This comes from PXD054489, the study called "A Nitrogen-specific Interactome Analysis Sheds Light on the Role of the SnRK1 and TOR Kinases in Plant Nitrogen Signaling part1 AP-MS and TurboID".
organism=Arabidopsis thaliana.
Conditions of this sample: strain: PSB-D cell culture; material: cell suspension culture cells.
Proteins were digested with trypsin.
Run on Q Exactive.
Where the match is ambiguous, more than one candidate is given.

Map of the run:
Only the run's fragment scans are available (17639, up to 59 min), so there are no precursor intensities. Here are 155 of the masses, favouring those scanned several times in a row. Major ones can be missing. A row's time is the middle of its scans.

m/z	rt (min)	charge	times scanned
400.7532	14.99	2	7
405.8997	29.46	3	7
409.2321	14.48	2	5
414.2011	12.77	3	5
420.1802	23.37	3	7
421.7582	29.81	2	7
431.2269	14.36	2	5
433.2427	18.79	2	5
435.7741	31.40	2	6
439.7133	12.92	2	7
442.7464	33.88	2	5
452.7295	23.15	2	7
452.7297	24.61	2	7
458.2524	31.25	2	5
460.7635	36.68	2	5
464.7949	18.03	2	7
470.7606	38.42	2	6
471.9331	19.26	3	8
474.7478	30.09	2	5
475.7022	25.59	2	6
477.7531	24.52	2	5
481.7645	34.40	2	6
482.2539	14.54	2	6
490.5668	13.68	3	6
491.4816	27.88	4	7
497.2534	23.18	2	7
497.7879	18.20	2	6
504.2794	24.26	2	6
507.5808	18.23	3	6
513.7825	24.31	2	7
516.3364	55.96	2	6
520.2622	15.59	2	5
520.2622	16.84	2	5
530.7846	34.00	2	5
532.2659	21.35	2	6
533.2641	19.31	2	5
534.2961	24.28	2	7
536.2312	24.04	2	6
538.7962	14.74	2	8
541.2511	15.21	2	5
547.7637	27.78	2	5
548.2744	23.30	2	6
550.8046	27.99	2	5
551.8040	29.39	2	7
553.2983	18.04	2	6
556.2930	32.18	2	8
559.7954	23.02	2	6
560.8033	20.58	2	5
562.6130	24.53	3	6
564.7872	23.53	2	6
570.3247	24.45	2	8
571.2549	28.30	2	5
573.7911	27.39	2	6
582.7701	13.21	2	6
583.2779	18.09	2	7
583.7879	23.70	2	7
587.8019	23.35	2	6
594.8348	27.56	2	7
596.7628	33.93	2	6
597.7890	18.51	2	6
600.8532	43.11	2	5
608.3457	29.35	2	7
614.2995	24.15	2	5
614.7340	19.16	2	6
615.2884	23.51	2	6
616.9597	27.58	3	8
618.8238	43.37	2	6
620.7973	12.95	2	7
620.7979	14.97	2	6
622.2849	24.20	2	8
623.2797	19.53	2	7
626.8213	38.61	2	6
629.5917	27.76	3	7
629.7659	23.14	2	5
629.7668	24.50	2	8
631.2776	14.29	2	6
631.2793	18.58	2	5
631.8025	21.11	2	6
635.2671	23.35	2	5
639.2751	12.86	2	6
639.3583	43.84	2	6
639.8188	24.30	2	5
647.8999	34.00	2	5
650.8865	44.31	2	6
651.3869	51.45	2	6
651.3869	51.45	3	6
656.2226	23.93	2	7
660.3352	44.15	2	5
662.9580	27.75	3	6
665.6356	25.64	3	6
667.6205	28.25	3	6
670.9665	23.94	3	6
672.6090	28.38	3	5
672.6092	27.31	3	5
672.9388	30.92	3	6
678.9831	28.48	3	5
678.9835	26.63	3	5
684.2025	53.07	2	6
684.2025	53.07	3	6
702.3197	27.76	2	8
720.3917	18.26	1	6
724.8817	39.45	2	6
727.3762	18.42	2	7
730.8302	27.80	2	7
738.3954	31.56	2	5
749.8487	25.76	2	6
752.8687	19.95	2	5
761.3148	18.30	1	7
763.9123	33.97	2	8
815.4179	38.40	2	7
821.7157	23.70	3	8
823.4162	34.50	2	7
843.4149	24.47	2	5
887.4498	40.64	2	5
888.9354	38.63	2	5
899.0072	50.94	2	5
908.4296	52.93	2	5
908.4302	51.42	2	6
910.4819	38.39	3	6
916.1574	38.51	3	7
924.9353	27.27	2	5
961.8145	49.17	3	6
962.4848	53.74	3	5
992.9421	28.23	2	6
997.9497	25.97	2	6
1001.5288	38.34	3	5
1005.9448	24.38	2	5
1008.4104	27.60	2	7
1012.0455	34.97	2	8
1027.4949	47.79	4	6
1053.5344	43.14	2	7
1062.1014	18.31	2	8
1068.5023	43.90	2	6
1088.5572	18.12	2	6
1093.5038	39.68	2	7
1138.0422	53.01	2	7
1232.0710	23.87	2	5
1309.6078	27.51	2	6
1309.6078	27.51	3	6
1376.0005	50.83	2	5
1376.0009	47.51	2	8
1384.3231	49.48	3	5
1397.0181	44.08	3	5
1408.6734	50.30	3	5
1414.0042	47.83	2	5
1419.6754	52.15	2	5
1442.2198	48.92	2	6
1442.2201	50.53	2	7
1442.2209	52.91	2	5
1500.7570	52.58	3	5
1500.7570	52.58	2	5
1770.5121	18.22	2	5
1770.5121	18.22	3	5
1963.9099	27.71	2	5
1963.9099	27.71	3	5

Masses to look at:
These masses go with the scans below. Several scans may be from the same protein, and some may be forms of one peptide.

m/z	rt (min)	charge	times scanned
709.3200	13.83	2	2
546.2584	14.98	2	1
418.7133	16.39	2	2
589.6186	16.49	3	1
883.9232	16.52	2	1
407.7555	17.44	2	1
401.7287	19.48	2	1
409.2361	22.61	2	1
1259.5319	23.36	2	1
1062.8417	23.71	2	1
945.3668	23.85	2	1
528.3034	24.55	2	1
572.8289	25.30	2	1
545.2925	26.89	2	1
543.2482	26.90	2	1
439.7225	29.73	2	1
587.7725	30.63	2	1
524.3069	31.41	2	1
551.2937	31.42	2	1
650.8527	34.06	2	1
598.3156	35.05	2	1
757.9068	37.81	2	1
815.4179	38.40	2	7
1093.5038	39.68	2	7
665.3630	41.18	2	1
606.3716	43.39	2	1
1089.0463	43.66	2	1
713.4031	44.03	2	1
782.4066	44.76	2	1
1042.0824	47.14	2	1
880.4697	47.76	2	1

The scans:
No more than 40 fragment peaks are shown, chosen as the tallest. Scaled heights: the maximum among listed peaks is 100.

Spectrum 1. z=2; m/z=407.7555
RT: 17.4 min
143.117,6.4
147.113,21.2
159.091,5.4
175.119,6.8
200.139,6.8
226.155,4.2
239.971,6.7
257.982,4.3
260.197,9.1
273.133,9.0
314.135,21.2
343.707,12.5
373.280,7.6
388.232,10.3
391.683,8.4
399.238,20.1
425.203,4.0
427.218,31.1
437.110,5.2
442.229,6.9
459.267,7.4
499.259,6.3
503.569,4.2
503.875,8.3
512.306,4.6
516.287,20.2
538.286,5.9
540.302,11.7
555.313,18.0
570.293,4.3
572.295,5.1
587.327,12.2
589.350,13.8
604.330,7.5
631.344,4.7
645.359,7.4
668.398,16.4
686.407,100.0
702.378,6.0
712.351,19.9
Best candidate: KPTDIIK
Assignment confidence: 98%
Lower-ranked matches: none
Protein: Uncharacterized protein F17J6.9 (F17J6.9, Q9C6Q0)
Peak identities:
y1: 147.113
b2: 226.155
y2: 260.197
PTD internal: 314.135
y6 2+: 343.707
y3: 373.280
precursor-NH3 2+: 399.238
b4-NH3: 425.203
PTDI internal: 427.218
b4: 442.229
b5-NH3: 538.286
PTDII internal: 540.302
b5: 555.313
y5: 589.350
b6: 668.398
y6: 686.407

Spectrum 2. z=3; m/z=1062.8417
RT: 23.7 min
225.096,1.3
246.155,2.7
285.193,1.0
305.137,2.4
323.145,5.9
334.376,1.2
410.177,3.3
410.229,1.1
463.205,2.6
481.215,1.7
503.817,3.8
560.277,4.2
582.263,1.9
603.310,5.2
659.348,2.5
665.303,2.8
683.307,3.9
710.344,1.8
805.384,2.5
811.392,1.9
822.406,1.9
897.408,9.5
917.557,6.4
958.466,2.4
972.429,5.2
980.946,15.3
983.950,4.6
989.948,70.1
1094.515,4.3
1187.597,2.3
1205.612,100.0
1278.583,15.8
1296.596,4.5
Best candidate: unidentified

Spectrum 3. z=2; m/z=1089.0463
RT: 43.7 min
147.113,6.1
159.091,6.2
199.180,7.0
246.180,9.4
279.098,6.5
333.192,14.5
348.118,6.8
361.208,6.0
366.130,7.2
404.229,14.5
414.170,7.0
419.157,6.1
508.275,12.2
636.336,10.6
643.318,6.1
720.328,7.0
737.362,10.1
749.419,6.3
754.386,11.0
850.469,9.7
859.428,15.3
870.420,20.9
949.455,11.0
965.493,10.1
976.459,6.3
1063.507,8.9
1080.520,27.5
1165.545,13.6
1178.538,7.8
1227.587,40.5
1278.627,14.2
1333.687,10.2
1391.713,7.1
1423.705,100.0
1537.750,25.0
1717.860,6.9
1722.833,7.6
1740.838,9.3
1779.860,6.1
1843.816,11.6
Best candidate: IINGGGQNPVFDDTLQFDVK
Assignment confidence: 99%
Lower-ranked matches: none
Protein: Uncharacterized protein F17J6.9 (F17J6.9, Q9C6Q0)
Peak identities:
y1: 147.113
a2: 199.180
y2: 246.180
y3: 361.208
y4: 508.275
y5: 636.336
b8-NH3: 737.362
y6: 749.419
b8: 754.386
y7: 850.469
y8: 965.493
y9: 1080.520
y10: 1227.587
y12: 1423.705
y13: 1537.750
y15: 1722.833
y16: 1779.860

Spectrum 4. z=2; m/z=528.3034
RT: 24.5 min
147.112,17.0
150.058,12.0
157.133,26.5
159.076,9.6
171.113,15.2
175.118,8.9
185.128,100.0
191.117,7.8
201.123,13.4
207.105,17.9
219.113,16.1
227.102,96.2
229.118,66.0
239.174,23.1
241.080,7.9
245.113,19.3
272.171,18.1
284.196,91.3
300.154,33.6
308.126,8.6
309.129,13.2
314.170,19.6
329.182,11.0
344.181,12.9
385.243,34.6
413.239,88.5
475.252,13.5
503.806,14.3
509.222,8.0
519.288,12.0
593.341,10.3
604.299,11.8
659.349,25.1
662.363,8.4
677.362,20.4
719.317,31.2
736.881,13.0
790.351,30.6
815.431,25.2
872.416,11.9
Best candidate: unidentified

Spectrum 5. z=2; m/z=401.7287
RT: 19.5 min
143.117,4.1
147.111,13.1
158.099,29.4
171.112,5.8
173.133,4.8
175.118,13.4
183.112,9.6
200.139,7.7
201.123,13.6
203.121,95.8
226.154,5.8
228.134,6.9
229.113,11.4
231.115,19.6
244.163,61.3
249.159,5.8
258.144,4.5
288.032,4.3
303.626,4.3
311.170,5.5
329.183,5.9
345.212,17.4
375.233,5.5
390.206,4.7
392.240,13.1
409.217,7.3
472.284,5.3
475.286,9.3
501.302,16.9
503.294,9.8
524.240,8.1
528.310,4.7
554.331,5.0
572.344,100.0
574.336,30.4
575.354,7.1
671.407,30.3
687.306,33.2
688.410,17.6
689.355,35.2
Best candidate: MVAGVTPK
Assignment confidence: 99%
Lower-ranked matches: none
Protein: Succinate--CoA ligase [ADP-forming] subunit alpha-1, mitochondrial (At5g08300, P68209) (or a close relative)
Peak identities:
VA-CO internal: 143.117
y1: 147.111
VA internal: 171.112
VT-H2O internal: 183.112
VT internal: 201.123
a2: 203.121
y2-H2O: 226.154
VAG internal: 228.134
b2: 231.115
y2: 244.163
GVT internal: 258.144
AGVT internal: 329.183
y3: 345.212
y5: 501.302
y6-H2O: 554.331
y6: 572.344
y7: 671.407

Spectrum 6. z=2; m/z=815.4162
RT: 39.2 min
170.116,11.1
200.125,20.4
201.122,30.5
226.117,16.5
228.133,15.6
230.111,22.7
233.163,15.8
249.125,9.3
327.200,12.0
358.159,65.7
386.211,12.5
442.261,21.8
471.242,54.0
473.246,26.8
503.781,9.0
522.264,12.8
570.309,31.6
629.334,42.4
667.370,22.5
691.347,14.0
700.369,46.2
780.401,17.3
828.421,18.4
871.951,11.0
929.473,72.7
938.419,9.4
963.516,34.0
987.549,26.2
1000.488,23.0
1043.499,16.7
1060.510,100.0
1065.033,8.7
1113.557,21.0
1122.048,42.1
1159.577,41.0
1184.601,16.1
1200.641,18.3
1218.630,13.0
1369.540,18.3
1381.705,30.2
Best candidate: DIELVMTQAGVSNPR
Assignment confidence: 75%
Lower-ranked matches: something else (25%)
Peak identities:
a2: 201.122
AGV internal: 228.133
TQ internal: 230.111
b3: 358.159
y3: 386.211
b4: 471.242
y4: 473.246
b5: 570.309
y6: 629.334
y7: 700.369
y8: 828.421
y9: 929.473
y10-NH3: 1043.499
y10: 1060.510
y11: 1159.577

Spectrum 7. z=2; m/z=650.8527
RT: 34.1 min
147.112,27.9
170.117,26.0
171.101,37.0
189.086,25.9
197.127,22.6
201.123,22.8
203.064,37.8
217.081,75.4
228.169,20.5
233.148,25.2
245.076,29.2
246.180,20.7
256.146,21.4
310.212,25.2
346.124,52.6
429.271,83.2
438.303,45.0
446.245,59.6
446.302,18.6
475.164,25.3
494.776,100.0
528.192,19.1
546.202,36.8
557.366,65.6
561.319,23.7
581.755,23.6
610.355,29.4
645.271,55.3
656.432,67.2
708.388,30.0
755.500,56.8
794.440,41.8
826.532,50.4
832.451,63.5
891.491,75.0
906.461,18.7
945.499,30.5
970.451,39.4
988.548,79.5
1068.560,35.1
Best candidate: TDEEAVVKPVLT
Assignment confidence: 99%
Lower-ranked matches: none
Protein: Uncharacterized protein F17J6.9 (F17J6.9, Q9C6Q0)
Peak identities:
a2: 189.086
PV internal: 197.127
b2: 217.081
VK internal: 228.169
y2: 233.148
DE internal: 245.076
PVL internal: 310.212
b3: 346.124
y4: 429.271
KPVL internal: 438.303
b4: 475.164
b5-H2O: 528.192
b5: 546.202
y5: 557.366
b6: 645.271
y6: 656.432
y7: 755.500
y8: 826.532
b10: 1068.560

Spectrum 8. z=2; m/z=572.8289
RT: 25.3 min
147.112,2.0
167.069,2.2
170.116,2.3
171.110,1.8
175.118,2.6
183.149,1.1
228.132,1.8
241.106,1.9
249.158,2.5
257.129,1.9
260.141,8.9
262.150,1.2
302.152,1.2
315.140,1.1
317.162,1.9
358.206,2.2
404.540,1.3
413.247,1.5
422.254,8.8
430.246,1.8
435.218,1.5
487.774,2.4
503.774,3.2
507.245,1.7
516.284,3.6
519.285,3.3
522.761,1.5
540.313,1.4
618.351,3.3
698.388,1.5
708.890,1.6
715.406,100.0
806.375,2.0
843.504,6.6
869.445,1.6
Best candidate: LGMKPVTGVSR
Assignment confidence: 99%
Lower-ranked matches: none
Protein: Nascent polypeptide-associated complex subunit alpha-like protein 2 (At3g49470, Q94JX9)
Peak identities:
b2: 171.110
y1: 175.118
MK internal: 260.141
y2: 262.150
b3: 302.152
GMK internal: 317.162
y7 2+: 358.206
y8-H2O 2+: 413.247
y8 2+: 422.254
b4: 430.246
y9 2+: 487.774
y10 2+: 516.284
y5: 519.285
y6: 618.351
y7: 715.406
y8: 843.504

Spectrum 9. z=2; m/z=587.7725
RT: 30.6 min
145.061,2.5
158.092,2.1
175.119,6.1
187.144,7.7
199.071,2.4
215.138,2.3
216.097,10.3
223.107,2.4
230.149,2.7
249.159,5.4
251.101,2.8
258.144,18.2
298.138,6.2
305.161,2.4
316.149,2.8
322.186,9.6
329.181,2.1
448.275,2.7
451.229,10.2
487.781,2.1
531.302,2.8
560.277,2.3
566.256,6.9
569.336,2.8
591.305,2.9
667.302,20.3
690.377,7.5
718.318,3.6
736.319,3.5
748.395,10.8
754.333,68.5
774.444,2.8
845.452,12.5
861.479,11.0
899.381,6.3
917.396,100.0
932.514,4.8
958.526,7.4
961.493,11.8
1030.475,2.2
Best candidate: SGIYSTDEFR
Assignment confidence: 99%
Lower-ranked matches: none
Protein: Zinc finger CCCH domain-containing protein 56 (At5g12850, Q9LXV4)
Peak identities:
b2: 145.061
y1-NH3: 158.092
y1: 175.119
YS-CO internal: 223.107
a3: 230.149
YS internal: 251.101
b3: 258.144
y2-NH3: 305.161
y2: 322.186
y3: 451.229
y4: 566.256
y5: 667.302
y6-H2O: 736.319
y6: 754.333
y7-H2O: 899.381
y7: 917.396
y8: 1030.475

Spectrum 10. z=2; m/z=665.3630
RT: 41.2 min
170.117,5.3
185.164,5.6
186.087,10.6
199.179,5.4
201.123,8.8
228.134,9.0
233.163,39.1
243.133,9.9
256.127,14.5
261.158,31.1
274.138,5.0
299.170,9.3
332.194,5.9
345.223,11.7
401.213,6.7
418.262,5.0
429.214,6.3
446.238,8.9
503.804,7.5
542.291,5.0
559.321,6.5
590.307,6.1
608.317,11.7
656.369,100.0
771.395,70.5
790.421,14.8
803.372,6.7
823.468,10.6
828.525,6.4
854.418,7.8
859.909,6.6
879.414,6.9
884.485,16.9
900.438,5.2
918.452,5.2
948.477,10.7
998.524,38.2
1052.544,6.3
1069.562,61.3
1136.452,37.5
Best candidate: FLANIDPVDVAR
Assignment confidence: 99%
Lower-ranked matches: none
Protein: Glucose-6-phosphate isomerase, cytosolic (PGIC, P34795)
Peak identities:
AN internal: 186.087
NI internal: 228.134
a2: 233.163
b2: 261.158
LAN internal: 299.170
b3: 332.194
y3: 345.223
b4-NH3: 429.214
b4: 446.238
b5-NH3: 542.291
b5: 559.321
y6: 656.369
b7: 771.395
y8: 884.485
y9: 998.524
y10-NH3: 1052.544
y10: 1069.562

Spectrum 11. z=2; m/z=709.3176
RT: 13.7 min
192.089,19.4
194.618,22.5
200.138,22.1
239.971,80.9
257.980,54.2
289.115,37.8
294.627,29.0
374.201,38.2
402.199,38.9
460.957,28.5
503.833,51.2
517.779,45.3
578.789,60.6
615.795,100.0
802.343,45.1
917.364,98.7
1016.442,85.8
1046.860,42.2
Best candidate: SSNIVDGSDHGSSR
Assignment confidence: 90%
Lower-ranked matches: none
Protein: Spc97 / Spc98 family of spindle pole body (SBP) component (At3g43610, A0A1I9LLJ3)
Peak identities:
b3: 289.115
a4: 374.201
b4: 402.199
y8: 802.343
y9: 917.364
y10: 1016.442

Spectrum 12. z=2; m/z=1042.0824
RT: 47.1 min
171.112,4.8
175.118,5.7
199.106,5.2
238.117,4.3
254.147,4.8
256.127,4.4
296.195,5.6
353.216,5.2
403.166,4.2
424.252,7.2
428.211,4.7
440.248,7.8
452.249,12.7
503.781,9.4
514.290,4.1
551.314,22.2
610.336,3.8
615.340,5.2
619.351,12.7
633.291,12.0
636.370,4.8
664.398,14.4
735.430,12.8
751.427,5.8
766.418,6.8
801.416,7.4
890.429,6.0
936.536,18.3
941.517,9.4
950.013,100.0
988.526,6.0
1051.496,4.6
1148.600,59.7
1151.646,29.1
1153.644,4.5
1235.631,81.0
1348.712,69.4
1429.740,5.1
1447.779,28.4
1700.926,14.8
Best candidate: ALPTGPVVISPDGLFPALYR
Assignment confidence: 99%
Lower-ranked matches: none
Protein: Phosphatidate phosphatase PAH1 (PAH1, Q9SF47)
Peak identities:
GL internal: 171.112
y1: 175.118
PT internal: 199.106
PTG-H2O internal: 238.117
GPV internal: 254.147
PTG internal: 256.127
PVV internal: 296.195
GPVV internal: 353.216
b5: 440.248
PTGPV internal: 452.249
PTGPVV internal: 551.314
y5: 619.351
b7: 636.370
b8: 735.430
y6: 766.418
y18 2+: 950.013
y10: 1148.600
y11: 1235.631
y12: 1348.712
y13: 1447.779
y16: 1700.926

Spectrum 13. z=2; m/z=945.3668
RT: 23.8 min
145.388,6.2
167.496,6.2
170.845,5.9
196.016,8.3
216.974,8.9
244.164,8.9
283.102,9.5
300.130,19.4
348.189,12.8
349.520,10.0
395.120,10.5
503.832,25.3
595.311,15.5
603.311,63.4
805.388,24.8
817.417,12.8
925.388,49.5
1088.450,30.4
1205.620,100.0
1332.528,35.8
Best candidate: GNQEEEDYGEEDFNSK
Assignment confidence: 90%
Lower-ranked matches: none
Protein: Transcription factor BIM2 (BIM2, Q9CAA4)
Peak identities:
b3-NH3: 283.102
b3: 300.130
y3: 348.189
y8: 925.388
y9: 1088.450
y11: 1332.528

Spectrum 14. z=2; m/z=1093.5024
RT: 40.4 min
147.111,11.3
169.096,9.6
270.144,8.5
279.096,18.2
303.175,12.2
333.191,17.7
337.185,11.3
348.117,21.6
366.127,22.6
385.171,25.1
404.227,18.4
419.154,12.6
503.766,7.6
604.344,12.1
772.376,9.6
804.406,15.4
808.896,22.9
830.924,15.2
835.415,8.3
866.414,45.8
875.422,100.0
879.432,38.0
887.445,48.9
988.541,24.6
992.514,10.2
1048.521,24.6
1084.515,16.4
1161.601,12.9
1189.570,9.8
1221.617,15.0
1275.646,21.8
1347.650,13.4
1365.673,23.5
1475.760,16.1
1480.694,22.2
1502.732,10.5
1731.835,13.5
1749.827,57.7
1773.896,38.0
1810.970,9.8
Best candidate: unassigned

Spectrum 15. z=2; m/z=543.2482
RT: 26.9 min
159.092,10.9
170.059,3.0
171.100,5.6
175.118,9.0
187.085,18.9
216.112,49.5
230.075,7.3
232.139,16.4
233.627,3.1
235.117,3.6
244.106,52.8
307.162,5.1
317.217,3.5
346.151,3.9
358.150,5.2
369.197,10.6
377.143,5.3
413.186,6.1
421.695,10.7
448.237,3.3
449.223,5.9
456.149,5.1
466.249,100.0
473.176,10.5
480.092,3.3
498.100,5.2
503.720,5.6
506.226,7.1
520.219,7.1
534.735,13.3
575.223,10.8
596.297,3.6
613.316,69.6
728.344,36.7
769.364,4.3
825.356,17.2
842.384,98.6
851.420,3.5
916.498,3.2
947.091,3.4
Best candidate: GWNDFPHGR
Assignment confidence: 99%
Lower-ranked matches: none
Protein: Methylenetetrahydrofolate reductase (NADH) 1 (MTHFR1, Q9SE60)
Peak identities:
W immonium: 159.092
y1: 175.118
a2: 216.112
ND internal: 230.075
y2: 232.139
y4 2+: 233.627
PH internal: 235.117
b2: 244.106
y5 2+: 307.162
b3: 358.150
y3: 369.197
NDF internal: 377.143
y7-NH3 2+: 413.186
y7 2+: 421.695
y4-H2O: 448.237
y4-NH3: 449.223
b4-NH3: 456.149
y4: 466.249
b4: 473.176
y8-NH3 2+: 506.226
precursor-NH3 2+: 534.735
y5-NH3: 596.297
y5: 613.316
y6: 728.344
y7-NH3: 825.356
y7: 842.384

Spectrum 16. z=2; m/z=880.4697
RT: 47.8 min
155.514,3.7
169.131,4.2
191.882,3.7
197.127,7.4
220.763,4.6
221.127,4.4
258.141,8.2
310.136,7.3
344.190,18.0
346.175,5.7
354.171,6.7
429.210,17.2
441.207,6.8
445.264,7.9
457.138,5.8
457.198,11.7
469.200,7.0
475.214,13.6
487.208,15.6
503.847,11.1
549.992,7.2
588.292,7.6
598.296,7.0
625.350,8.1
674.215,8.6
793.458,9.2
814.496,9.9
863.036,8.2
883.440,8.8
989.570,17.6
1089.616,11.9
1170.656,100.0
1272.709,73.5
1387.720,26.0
Best candidate: unknown

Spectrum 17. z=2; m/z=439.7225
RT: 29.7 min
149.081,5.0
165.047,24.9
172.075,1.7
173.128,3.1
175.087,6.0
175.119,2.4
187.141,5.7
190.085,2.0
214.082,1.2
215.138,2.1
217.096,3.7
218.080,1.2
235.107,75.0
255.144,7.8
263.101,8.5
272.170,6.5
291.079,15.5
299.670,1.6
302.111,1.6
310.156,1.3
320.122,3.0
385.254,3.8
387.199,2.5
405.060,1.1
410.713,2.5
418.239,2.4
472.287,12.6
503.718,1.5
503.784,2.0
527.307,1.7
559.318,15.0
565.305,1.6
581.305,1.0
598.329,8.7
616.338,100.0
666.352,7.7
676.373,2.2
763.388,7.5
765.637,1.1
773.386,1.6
Best candidate: DFGSSLPR
Assignment confidence: 99%
Lower-ranked matches: none
Protein: Zinc finger CCCH domain-containing protein 56 (At5g12850, Q9LXV4)
Peak identities:
y1: 175.119
a2: 235.107
y2-NH3: 255.144
b2: 263.101
y2: 272.170
y6-H2O 2+: 299.670
b3-H2O: 302.111
b3: 320.122
y3: 385.254
y4: 472.287
y5: 559.318
y6-H2O: 598.329
y6: 616.338

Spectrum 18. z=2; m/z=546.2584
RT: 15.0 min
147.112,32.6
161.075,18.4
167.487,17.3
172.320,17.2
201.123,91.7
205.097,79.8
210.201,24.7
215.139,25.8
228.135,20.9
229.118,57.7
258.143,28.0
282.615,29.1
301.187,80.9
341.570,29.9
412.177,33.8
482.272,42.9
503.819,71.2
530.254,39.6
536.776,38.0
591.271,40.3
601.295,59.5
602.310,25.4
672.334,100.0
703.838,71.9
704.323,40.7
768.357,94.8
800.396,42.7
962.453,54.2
Best candidate: FGSQAADNPGK
Assignment confidence: 99%
Lower-ranked matches: none
Protein: Carbon catabolite repressor protein 4 homolog 1 (CCR4-1, Q8W0Z9)
Peak identities:
y1: 147.112
b2: 205.097
y3: 301.187
y5: 530.254
y6: 601.295
y7: 672.334
y8: 800.396

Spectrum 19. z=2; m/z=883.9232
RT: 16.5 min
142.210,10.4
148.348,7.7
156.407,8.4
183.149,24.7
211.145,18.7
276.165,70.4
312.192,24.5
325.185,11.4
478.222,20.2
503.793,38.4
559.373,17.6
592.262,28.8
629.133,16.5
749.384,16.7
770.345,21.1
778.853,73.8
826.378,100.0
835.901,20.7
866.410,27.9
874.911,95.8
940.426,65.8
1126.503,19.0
Best candidate: PLTQGGSSVNPHNSDTR
Assignment confidence: 99%
Lower-ranked matches: none
Protein: Zinc finger CCCH domain-containing protein 56 (At5g12850, Q9LXV4)
Peak identities:
a2: 183.149
b2: 211.145
y2: 276.165
b3: 312.192
y4: 478.222
y5: 592.262
y15-NH3 2+: 770.345
y15 2+: 778.853
y7: 826.378
precursor-H2O 2+: 874.911
y8: 940.426
y10: 1126.503

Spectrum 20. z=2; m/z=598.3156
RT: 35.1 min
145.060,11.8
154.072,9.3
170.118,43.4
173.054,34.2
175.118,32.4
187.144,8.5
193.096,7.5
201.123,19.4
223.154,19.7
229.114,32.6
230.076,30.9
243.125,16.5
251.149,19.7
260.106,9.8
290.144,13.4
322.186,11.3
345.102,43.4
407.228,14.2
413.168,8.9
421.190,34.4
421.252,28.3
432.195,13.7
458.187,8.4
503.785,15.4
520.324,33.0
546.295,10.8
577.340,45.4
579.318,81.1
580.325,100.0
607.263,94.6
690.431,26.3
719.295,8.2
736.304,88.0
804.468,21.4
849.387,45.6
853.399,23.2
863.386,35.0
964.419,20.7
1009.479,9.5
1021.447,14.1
Best candidate: unidentified
Several fragments fit a peptide of similar m/z: DGGDLEWMDR, charge 2, m/z 597.25; its peaks: b2 173.054, y1 175.118, b3 230.076, y2 290.144, b4 345.102, y3 421.190, b5 458.187, y4 607.263, y5 736.304, y6 849.387, y7 964.419, y8 1021.447

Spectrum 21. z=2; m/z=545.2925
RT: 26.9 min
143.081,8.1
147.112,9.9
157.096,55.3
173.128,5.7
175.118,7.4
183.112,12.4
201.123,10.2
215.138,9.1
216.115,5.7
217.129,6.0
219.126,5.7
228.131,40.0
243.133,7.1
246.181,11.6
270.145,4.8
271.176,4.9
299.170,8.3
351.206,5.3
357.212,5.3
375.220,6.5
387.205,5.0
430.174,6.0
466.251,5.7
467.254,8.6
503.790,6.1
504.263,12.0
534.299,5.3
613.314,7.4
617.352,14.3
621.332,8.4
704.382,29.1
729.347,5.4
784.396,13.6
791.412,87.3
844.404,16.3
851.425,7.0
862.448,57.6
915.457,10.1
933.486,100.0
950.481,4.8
Best candidate: GVAASSLEEVK
Assignment confidence: 99%
Lower-ranked matches: none
Protein: Succinate--CoA ligase [ADP-forming] subunit beta, mitochondrial (At2g20420, O82662)
Peak identities:
AA internal: 143.081
y1: 147.112
b2: 157.096
SL-CO internal: 173.128
SL-H2O internal: 183.112
SL internal: 201.123
LE-CO internal: 215.138
b3: 228.131
LE internal: 243.133
y2: 246.181
a4: 271.176
b4: 299.170
y3-H2O: 357.212
y3: 375.220
y7-H2O 2+: 387.205
y4: 504.263
y5: 617.352
y6: 704.382
y7: 791.412
b9: 844.404
y8: 862.448
y9: 933.486

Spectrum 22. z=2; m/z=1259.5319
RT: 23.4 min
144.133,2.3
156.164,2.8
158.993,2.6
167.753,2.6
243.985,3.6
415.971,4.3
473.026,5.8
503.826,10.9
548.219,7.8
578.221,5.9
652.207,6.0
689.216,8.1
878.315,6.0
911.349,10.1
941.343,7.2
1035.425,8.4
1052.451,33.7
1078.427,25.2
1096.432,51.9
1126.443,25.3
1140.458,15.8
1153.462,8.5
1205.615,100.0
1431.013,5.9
Best candidate: unidentified

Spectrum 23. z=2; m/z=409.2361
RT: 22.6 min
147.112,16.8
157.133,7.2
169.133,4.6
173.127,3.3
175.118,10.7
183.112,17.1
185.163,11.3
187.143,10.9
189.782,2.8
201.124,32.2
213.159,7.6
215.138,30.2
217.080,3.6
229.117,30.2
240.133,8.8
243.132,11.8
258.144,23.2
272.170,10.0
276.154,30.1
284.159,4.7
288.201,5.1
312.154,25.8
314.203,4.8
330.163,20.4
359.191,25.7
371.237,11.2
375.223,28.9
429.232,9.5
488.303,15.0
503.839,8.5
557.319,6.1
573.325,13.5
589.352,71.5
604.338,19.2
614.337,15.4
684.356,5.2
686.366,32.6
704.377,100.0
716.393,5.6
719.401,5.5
Best candidate: LDTLVEK
Assignment confidence: 99%
Lower-ranked matches: none
Protein: Methylenetetrahydrofolate reductase (NADH) 1 (MTHFR1, Q9SE60)
Peak identities:
y1: 147.112
LV-CO internal: 185.163
TL-CO internal: 187.143
a2: 201.124
LV internal: 213.159
TL internal: 215.138
DT internal: 217.080
b2: 229.117
y2-H2O: 258.144
y2: 276.154
b3-H2O: 312.154
TLV internal: 314.203
b3: 330.163
y3: 375.223
DTLV internal: 429.232
y4: 488.303
y5: 589.352
y6-H2O: 686.366
y6: 704.377

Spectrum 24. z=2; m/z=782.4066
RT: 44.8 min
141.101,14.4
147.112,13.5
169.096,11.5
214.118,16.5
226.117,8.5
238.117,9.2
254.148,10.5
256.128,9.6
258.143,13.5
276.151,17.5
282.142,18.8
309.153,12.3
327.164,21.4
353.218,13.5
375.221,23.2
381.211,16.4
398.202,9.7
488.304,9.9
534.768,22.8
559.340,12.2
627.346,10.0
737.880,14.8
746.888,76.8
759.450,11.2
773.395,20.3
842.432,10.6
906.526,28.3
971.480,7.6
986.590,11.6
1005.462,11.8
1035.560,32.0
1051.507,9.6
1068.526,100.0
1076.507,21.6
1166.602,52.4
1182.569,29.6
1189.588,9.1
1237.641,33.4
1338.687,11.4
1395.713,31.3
Best candidate: APGTAMEFSLAIVEK
Assignment confidence: 99%
Lower-ranked matches: none
Protein: Protein DJ-1 homolog A (DJ1A, Q9FPF0)
Peak identities:
a2: 141.101
y1: 147.112
b2: 169.096
b3: 226.117
PGT-H2O internal: 238.117
PGT internal: 256.128
y2-H2O: 258.143
y2: 276.151
b4-H2O: 309.153
b4: 327.164
y3: 375.221
b5: 398.202
y4: 488.304
y5: 559.340
y14-H2O 2+: 737.880
y14 2+: 746.888
y7: 759.450
precursor-H2O 2+: 773.395
y8: 906.526
b10: 1005.462
y9: 1035.560
b11: 1076.507
y10: 1166.602
b12: 1189.588
y11: 1237.641
y12: 1338.687
y13: 1395.713

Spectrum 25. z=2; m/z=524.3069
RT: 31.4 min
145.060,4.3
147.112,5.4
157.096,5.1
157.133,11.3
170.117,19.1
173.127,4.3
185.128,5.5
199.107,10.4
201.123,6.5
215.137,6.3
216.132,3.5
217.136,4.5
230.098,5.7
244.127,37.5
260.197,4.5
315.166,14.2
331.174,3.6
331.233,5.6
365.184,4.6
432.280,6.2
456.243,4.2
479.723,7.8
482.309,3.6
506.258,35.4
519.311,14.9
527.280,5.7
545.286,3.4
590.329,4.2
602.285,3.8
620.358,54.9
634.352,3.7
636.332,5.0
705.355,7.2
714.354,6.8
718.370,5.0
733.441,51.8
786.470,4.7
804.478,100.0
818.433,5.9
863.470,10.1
Best candidate: SGVALTSTALK
Assignment confidence: 99%
Lower-ranked matches: none
Protein: Mitochondrial outer membrane protein porin 2 (VDAC2, Q9FJX3) (or a close relative)
Peak identities:
b2: 145.060
y1: 147.112
GV internal: 157.096
AL-CO internal: 157.133
AL internal: 185.128
LT internal: 215.137
a3: 216.132
b3: 244.127
y2: 260.197
b4: 315.166
y3: 331.233
y4: 432.280
y5: 519.311
y6: 620.358
y7: 733.441
y8-H2O: 786.470
y8: 804.478

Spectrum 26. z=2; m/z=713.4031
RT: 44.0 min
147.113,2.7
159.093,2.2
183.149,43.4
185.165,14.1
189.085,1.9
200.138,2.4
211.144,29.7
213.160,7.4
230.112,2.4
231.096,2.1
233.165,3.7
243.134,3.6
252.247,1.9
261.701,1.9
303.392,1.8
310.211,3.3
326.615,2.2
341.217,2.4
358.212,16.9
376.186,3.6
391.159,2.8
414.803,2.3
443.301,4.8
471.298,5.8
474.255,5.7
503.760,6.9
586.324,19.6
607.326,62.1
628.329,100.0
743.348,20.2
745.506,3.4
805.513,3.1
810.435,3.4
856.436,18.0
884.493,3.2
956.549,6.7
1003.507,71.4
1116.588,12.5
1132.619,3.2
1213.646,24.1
Best candidate: LVPIFLDPGPTEK
Assignment confidence: 99%
Lower-ranked matches: none
Protein: Transcription regulator/ zinc ion binding protein (F1P2.160, Q9SN77)
Peak identities:
y1: 147.113
PI-CO internal: 183.149
a2: 185.165
PI internal: 211.144
b2: 213.160
TE internal: 231.096
b3: 310.211
PIF internal: 358.212
FLD internal: 376.186
PIFL internal: 471.298
y4: 474.255
PIFLD internal: 586.324
y11 2+: 607.326
y6: 628.329
y7: 743.348
y8: 856.436
y9: 1003.507
y10: 1116.588
y11: 1213.646

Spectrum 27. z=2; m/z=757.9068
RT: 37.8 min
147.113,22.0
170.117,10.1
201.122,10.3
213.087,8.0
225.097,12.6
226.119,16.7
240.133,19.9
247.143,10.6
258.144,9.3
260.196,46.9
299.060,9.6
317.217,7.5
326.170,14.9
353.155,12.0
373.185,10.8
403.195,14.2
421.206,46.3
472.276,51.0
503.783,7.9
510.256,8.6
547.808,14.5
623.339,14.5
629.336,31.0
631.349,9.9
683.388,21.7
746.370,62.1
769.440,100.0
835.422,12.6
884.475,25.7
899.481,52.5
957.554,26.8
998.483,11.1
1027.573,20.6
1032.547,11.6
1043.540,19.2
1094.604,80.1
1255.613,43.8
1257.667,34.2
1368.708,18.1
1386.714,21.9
Best candidate: KEYPIDPSLPDIK
Assignment confidence: 99%
Lower-ranked matches: none
Protein: Zinc finger CCCH domain-containing protein 56 (At5g12850, Q9LXV4)
Peak identities:
y1: 147.113
SL internal: 201.122
DP internal: 213.087
b2-H2O: 240.133
b2: 258.144
y2: 260.196
PID internal: 326.170
b3-H2O: 403.195
b3: 421.206
y4: 472.276
PIDPS internal: 510.256
y10 2+: 547.808
PIDPSL internal: 623.339
y11 2+: 629.336
b5: 631.349
b6: 746.370
y7: 769.440
y8: 884.475
b9: 1043.540
y10: 1094.604
b11: 1255.613
y11: 1257.667
b12: 1368.708
y12: 1386.714
Likely interfering peptide: FPQLKPQEIDGIK, charge 2, m/z 756.93; its peaks: y3 317.217, b3 373.185, y8 899.481, y9 1027.573

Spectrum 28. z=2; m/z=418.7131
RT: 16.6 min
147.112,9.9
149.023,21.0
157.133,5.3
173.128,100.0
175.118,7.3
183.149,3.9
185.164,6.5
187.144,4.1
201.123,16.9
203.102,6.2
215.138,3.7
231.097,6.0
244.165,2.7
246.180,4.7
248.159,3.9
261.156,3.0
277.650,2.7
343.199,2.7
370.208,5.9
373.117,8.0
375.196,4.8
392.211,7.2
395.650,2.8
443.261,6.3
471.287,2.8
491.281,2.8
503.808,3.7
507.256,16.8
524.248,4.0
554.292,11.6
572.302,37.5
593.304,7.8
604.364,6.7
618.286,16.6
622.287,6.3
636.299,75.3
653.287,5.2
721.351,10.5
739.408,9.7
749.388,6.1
Best candidate: SLENM[Oxidation]VK
Assignment confidence: 99%
Lower-ranked matches: none
Protein: Protein DJ-1 homolog A (DJ1A, Q9FPF0)
Peak identities:
y1: 147.112
a2: 173.128
b2: 201.123
y2: 246.180
y6-CH4SO 2+: 343.199
y6 2+: 375.196
y4-CH4SO: 443.261
y4: 507.256
y5-CH4SO: 572.302
y5-H2O: 618.286
y5: 636.299
y6: 749.388

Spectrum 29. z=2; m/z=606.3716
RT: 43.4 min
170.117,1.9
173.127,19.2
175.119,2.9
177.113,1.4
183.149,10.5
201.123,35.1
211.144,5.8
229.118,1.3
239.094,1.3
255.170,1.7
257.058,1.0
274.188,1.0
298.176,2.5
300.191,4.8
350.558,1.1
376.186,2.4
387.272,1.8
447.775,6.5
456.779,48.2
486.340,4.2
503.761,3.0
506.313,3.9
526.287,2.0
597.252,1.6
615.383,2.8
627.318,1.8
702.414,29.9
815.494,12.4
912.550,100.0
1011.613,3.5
Best candidate: SLVPLSEVIVR
Assignment confidence: 99%
Lower-ranked matches: none
Protein: Uncharacterized protein F17J6.9 (F17J6.9, Q9C6Q0)
Peak identities:
a2: 173.127
y1: 175.119
PL-CO internal: 183.149
b2: 201.123
PL internal: 211.144
EV internal: 229.118
y2: 274.188
PLS internal: 298.176
b3: 300.191
y3: 387.272
y8-H2O 2+: 447.775
y8 2+: 456.779
y4: 486.340
y9 2+: 506.313
PLSEV internal: 526.287
y5: 615.383
y6: 702.414
y7: 815.494
y8: 912.550
y9: 1011.613

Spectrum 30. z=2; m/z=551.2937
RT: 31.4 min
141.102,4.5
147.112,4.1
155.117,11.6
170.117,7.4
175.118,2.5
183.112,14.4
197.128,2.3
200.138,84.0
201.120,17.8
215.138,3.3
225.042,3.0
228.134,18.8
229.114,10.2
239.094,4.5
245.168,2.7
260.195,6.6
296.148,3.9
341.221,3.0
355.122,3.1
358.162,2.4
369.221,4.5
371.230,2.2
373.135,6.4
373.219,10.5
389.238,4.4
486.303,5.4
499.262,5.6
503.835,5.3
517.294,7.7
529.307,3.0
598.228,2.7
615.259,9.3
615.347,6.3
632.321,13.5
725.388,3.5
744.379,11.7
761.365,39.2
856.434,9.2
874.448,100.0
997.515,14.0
Best candidate: NILEDQELK
Assignment confidence: 99%
Lower-ranked matches: none
Protein: Monothiol glutaredoxin-S15, mitochondrial (GRXS15, Q8LBK6)
Peak identities:
y1: 147.112
a2: 200.138
b2: 228.134
y2: 260.195
b3: 341.221
EDQ-H2O internal: 355.122
LED internal: 358.162
y3-H2O: 371.230
EDQ internal: 373.135
y3: 389.238
y4: 517.294
y5: 632.321
y6: 761.365
y7-H2O: 856.434
y7: 874.448

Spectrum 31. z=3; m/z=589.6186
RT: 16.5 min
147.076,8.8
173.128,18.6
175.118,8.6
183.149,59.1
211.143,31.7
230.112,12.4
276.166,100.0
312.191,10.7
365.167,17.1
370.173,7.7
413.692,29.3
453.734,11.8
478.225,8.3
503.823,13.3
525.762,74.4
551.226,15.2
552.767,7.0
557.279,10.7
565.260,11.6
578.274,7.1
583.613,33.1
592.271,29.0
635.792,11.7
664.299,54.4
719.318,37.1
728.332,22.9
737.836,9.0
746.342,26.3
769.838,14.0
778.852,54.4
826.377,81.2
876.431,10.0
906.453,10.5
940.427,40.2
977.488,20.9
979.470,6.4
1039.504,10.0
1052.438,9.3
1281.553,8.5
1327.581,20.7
Same neutral mass as scan 19, at another charge and at about the same time. Recurring here: that scan's b2, b3, y2, y4, y5, y7, y8 and y15 2+.
Best candidate: PLTQGGSSVNPHNSDTR
Assignment confidence: 99%
Lower-ranked matches: none
Protein: Zinc finger CCCH domain-containing protein 56 (At5g12850, Q9LXV4)
Peak identities:
y1: 175.118
a2: 183.149
b2: 211.143
TQ internal: 230.112
y2: 276.166
b3: 312.191
y6 2+: 365.167
y7 2+: 413.692
y4: 478.225
precursor-H2O 3+: 583.613
y5: 592.271
y12 2+: 635.792
y13 2+: 664.299
y14-H2O 2+: 719.318
y14 2+: 728.332
b15-NH3 2+: 737.836
b15 2+: 746.342
y15-H2O 2+: 769.838
y15 2+: 778.852
y7: 826.377
y8: 940.427
y13: 1327.581

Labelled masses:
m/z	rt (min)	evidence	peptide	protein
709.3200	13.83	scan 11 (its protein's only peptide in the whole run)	SSNIVDGSDHGSSR	Spc97 / Spc98 family of spindle pole body (SBP) component (A0A1I9LLJ3) (rests on one peptide)
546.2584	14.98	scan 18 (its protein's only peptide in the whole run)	FGSQAADNPGK	CCR4-1 (rests on one peptide)
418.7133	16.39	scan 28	SLENM[Oxidation]VK	DJ1A
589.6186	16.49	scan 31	PLTQGGSSVNPHNSDTR	At5g12850
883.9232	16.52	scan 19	PLTQGGSSVNPHNSDTR	At5g12850
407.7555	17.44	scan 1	KPTDIIK	F17J6.9
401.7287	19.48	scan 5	MVAGVTPK	At5g08300 (or a close relative)
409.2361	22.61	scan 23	LDTLVEK	MTHFR1
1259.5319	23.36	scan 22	unknown	-
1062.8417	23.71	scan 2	unknown	-
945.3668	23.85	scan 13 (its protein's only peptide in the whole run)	GNQEEEDYGEEDFNSK	BIM2 (rests on one peptide)
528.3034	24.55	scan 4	unknown	-
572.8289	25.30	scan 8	LGMKPVTGVSR	At3g49470
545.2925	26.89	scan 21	GVAASSLEEVK	At2g20420
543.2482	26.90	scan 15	GWNDFPHGR	MTHFR1
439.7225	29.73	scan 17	DFGSSLPR	At5g12850
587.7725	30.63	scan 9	SGIYSTDEFR	At5g12850
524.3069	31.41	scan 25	SGVALTSTALK	VDAC2 (or a close relative)
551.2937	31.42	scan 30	NILEDQELK	GRXS15
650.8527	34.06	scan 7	TDEEAVVKPVLT	F17J6.9
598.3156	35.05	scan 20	unknown	-
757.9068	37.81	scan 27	KEYPIDPSLPDIK	At5g12850
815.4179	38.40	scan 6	DIELVMTQAGVSNPR (uncertain)	-
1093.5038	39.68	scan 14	unknown	-
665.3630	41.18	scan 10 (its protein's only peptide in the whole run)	FLANIDPVDVAR	PGIC (rests on one peptide)
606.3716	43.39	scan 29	SLVPLSEVIVR	F17J6.9
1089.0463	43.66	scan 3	IINGGGQNPVFDDTLQFDVK	F17J6.9
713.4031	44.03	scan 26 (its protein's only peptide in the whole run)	LVPIFLDPGPTEK	F1P2.160 (rests on one peptide)
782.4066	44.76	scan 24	APGTAMEFSLAIVEK	DJ1A
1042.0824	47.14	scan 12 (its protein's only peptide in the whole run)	ALPTGPVVISPDGLFPALYR	PAH1 (rests on one peptide)
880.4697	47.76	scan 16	unknown	-

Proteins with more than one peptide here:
- Scans 1, 3, 7 and 29: 4 peptides of Uncharacterized protein F17J6.9 (F17J6.9, Q9C6Q0). These scans cover residues 367-386, 414-424, 582-588 and 595-606 of its 675 residues.
- Scans 9, 17, 19, 27 and 31: 4 peptides of Zinc finger CCCH domain-containing protein 56 (At5g12850, Q9LXV4). These scans cover residues 237-259, 587-594 and 674-690 of its 706 residues.
- Scans 15 and 23: 2 peptides of Methylenetetrahydrofolate reductase (NADH) 1 (MTHFR1, Q9SE60). These scans cover residues 345-353 and 479-485 of its 592 residues.
- Scans 24 and 28: 2 peptides of Protein DJ-1 homolog A (DJ1A, Q9FPF0). These scans cover residues 88-94 and 362-376 of its 392 residues.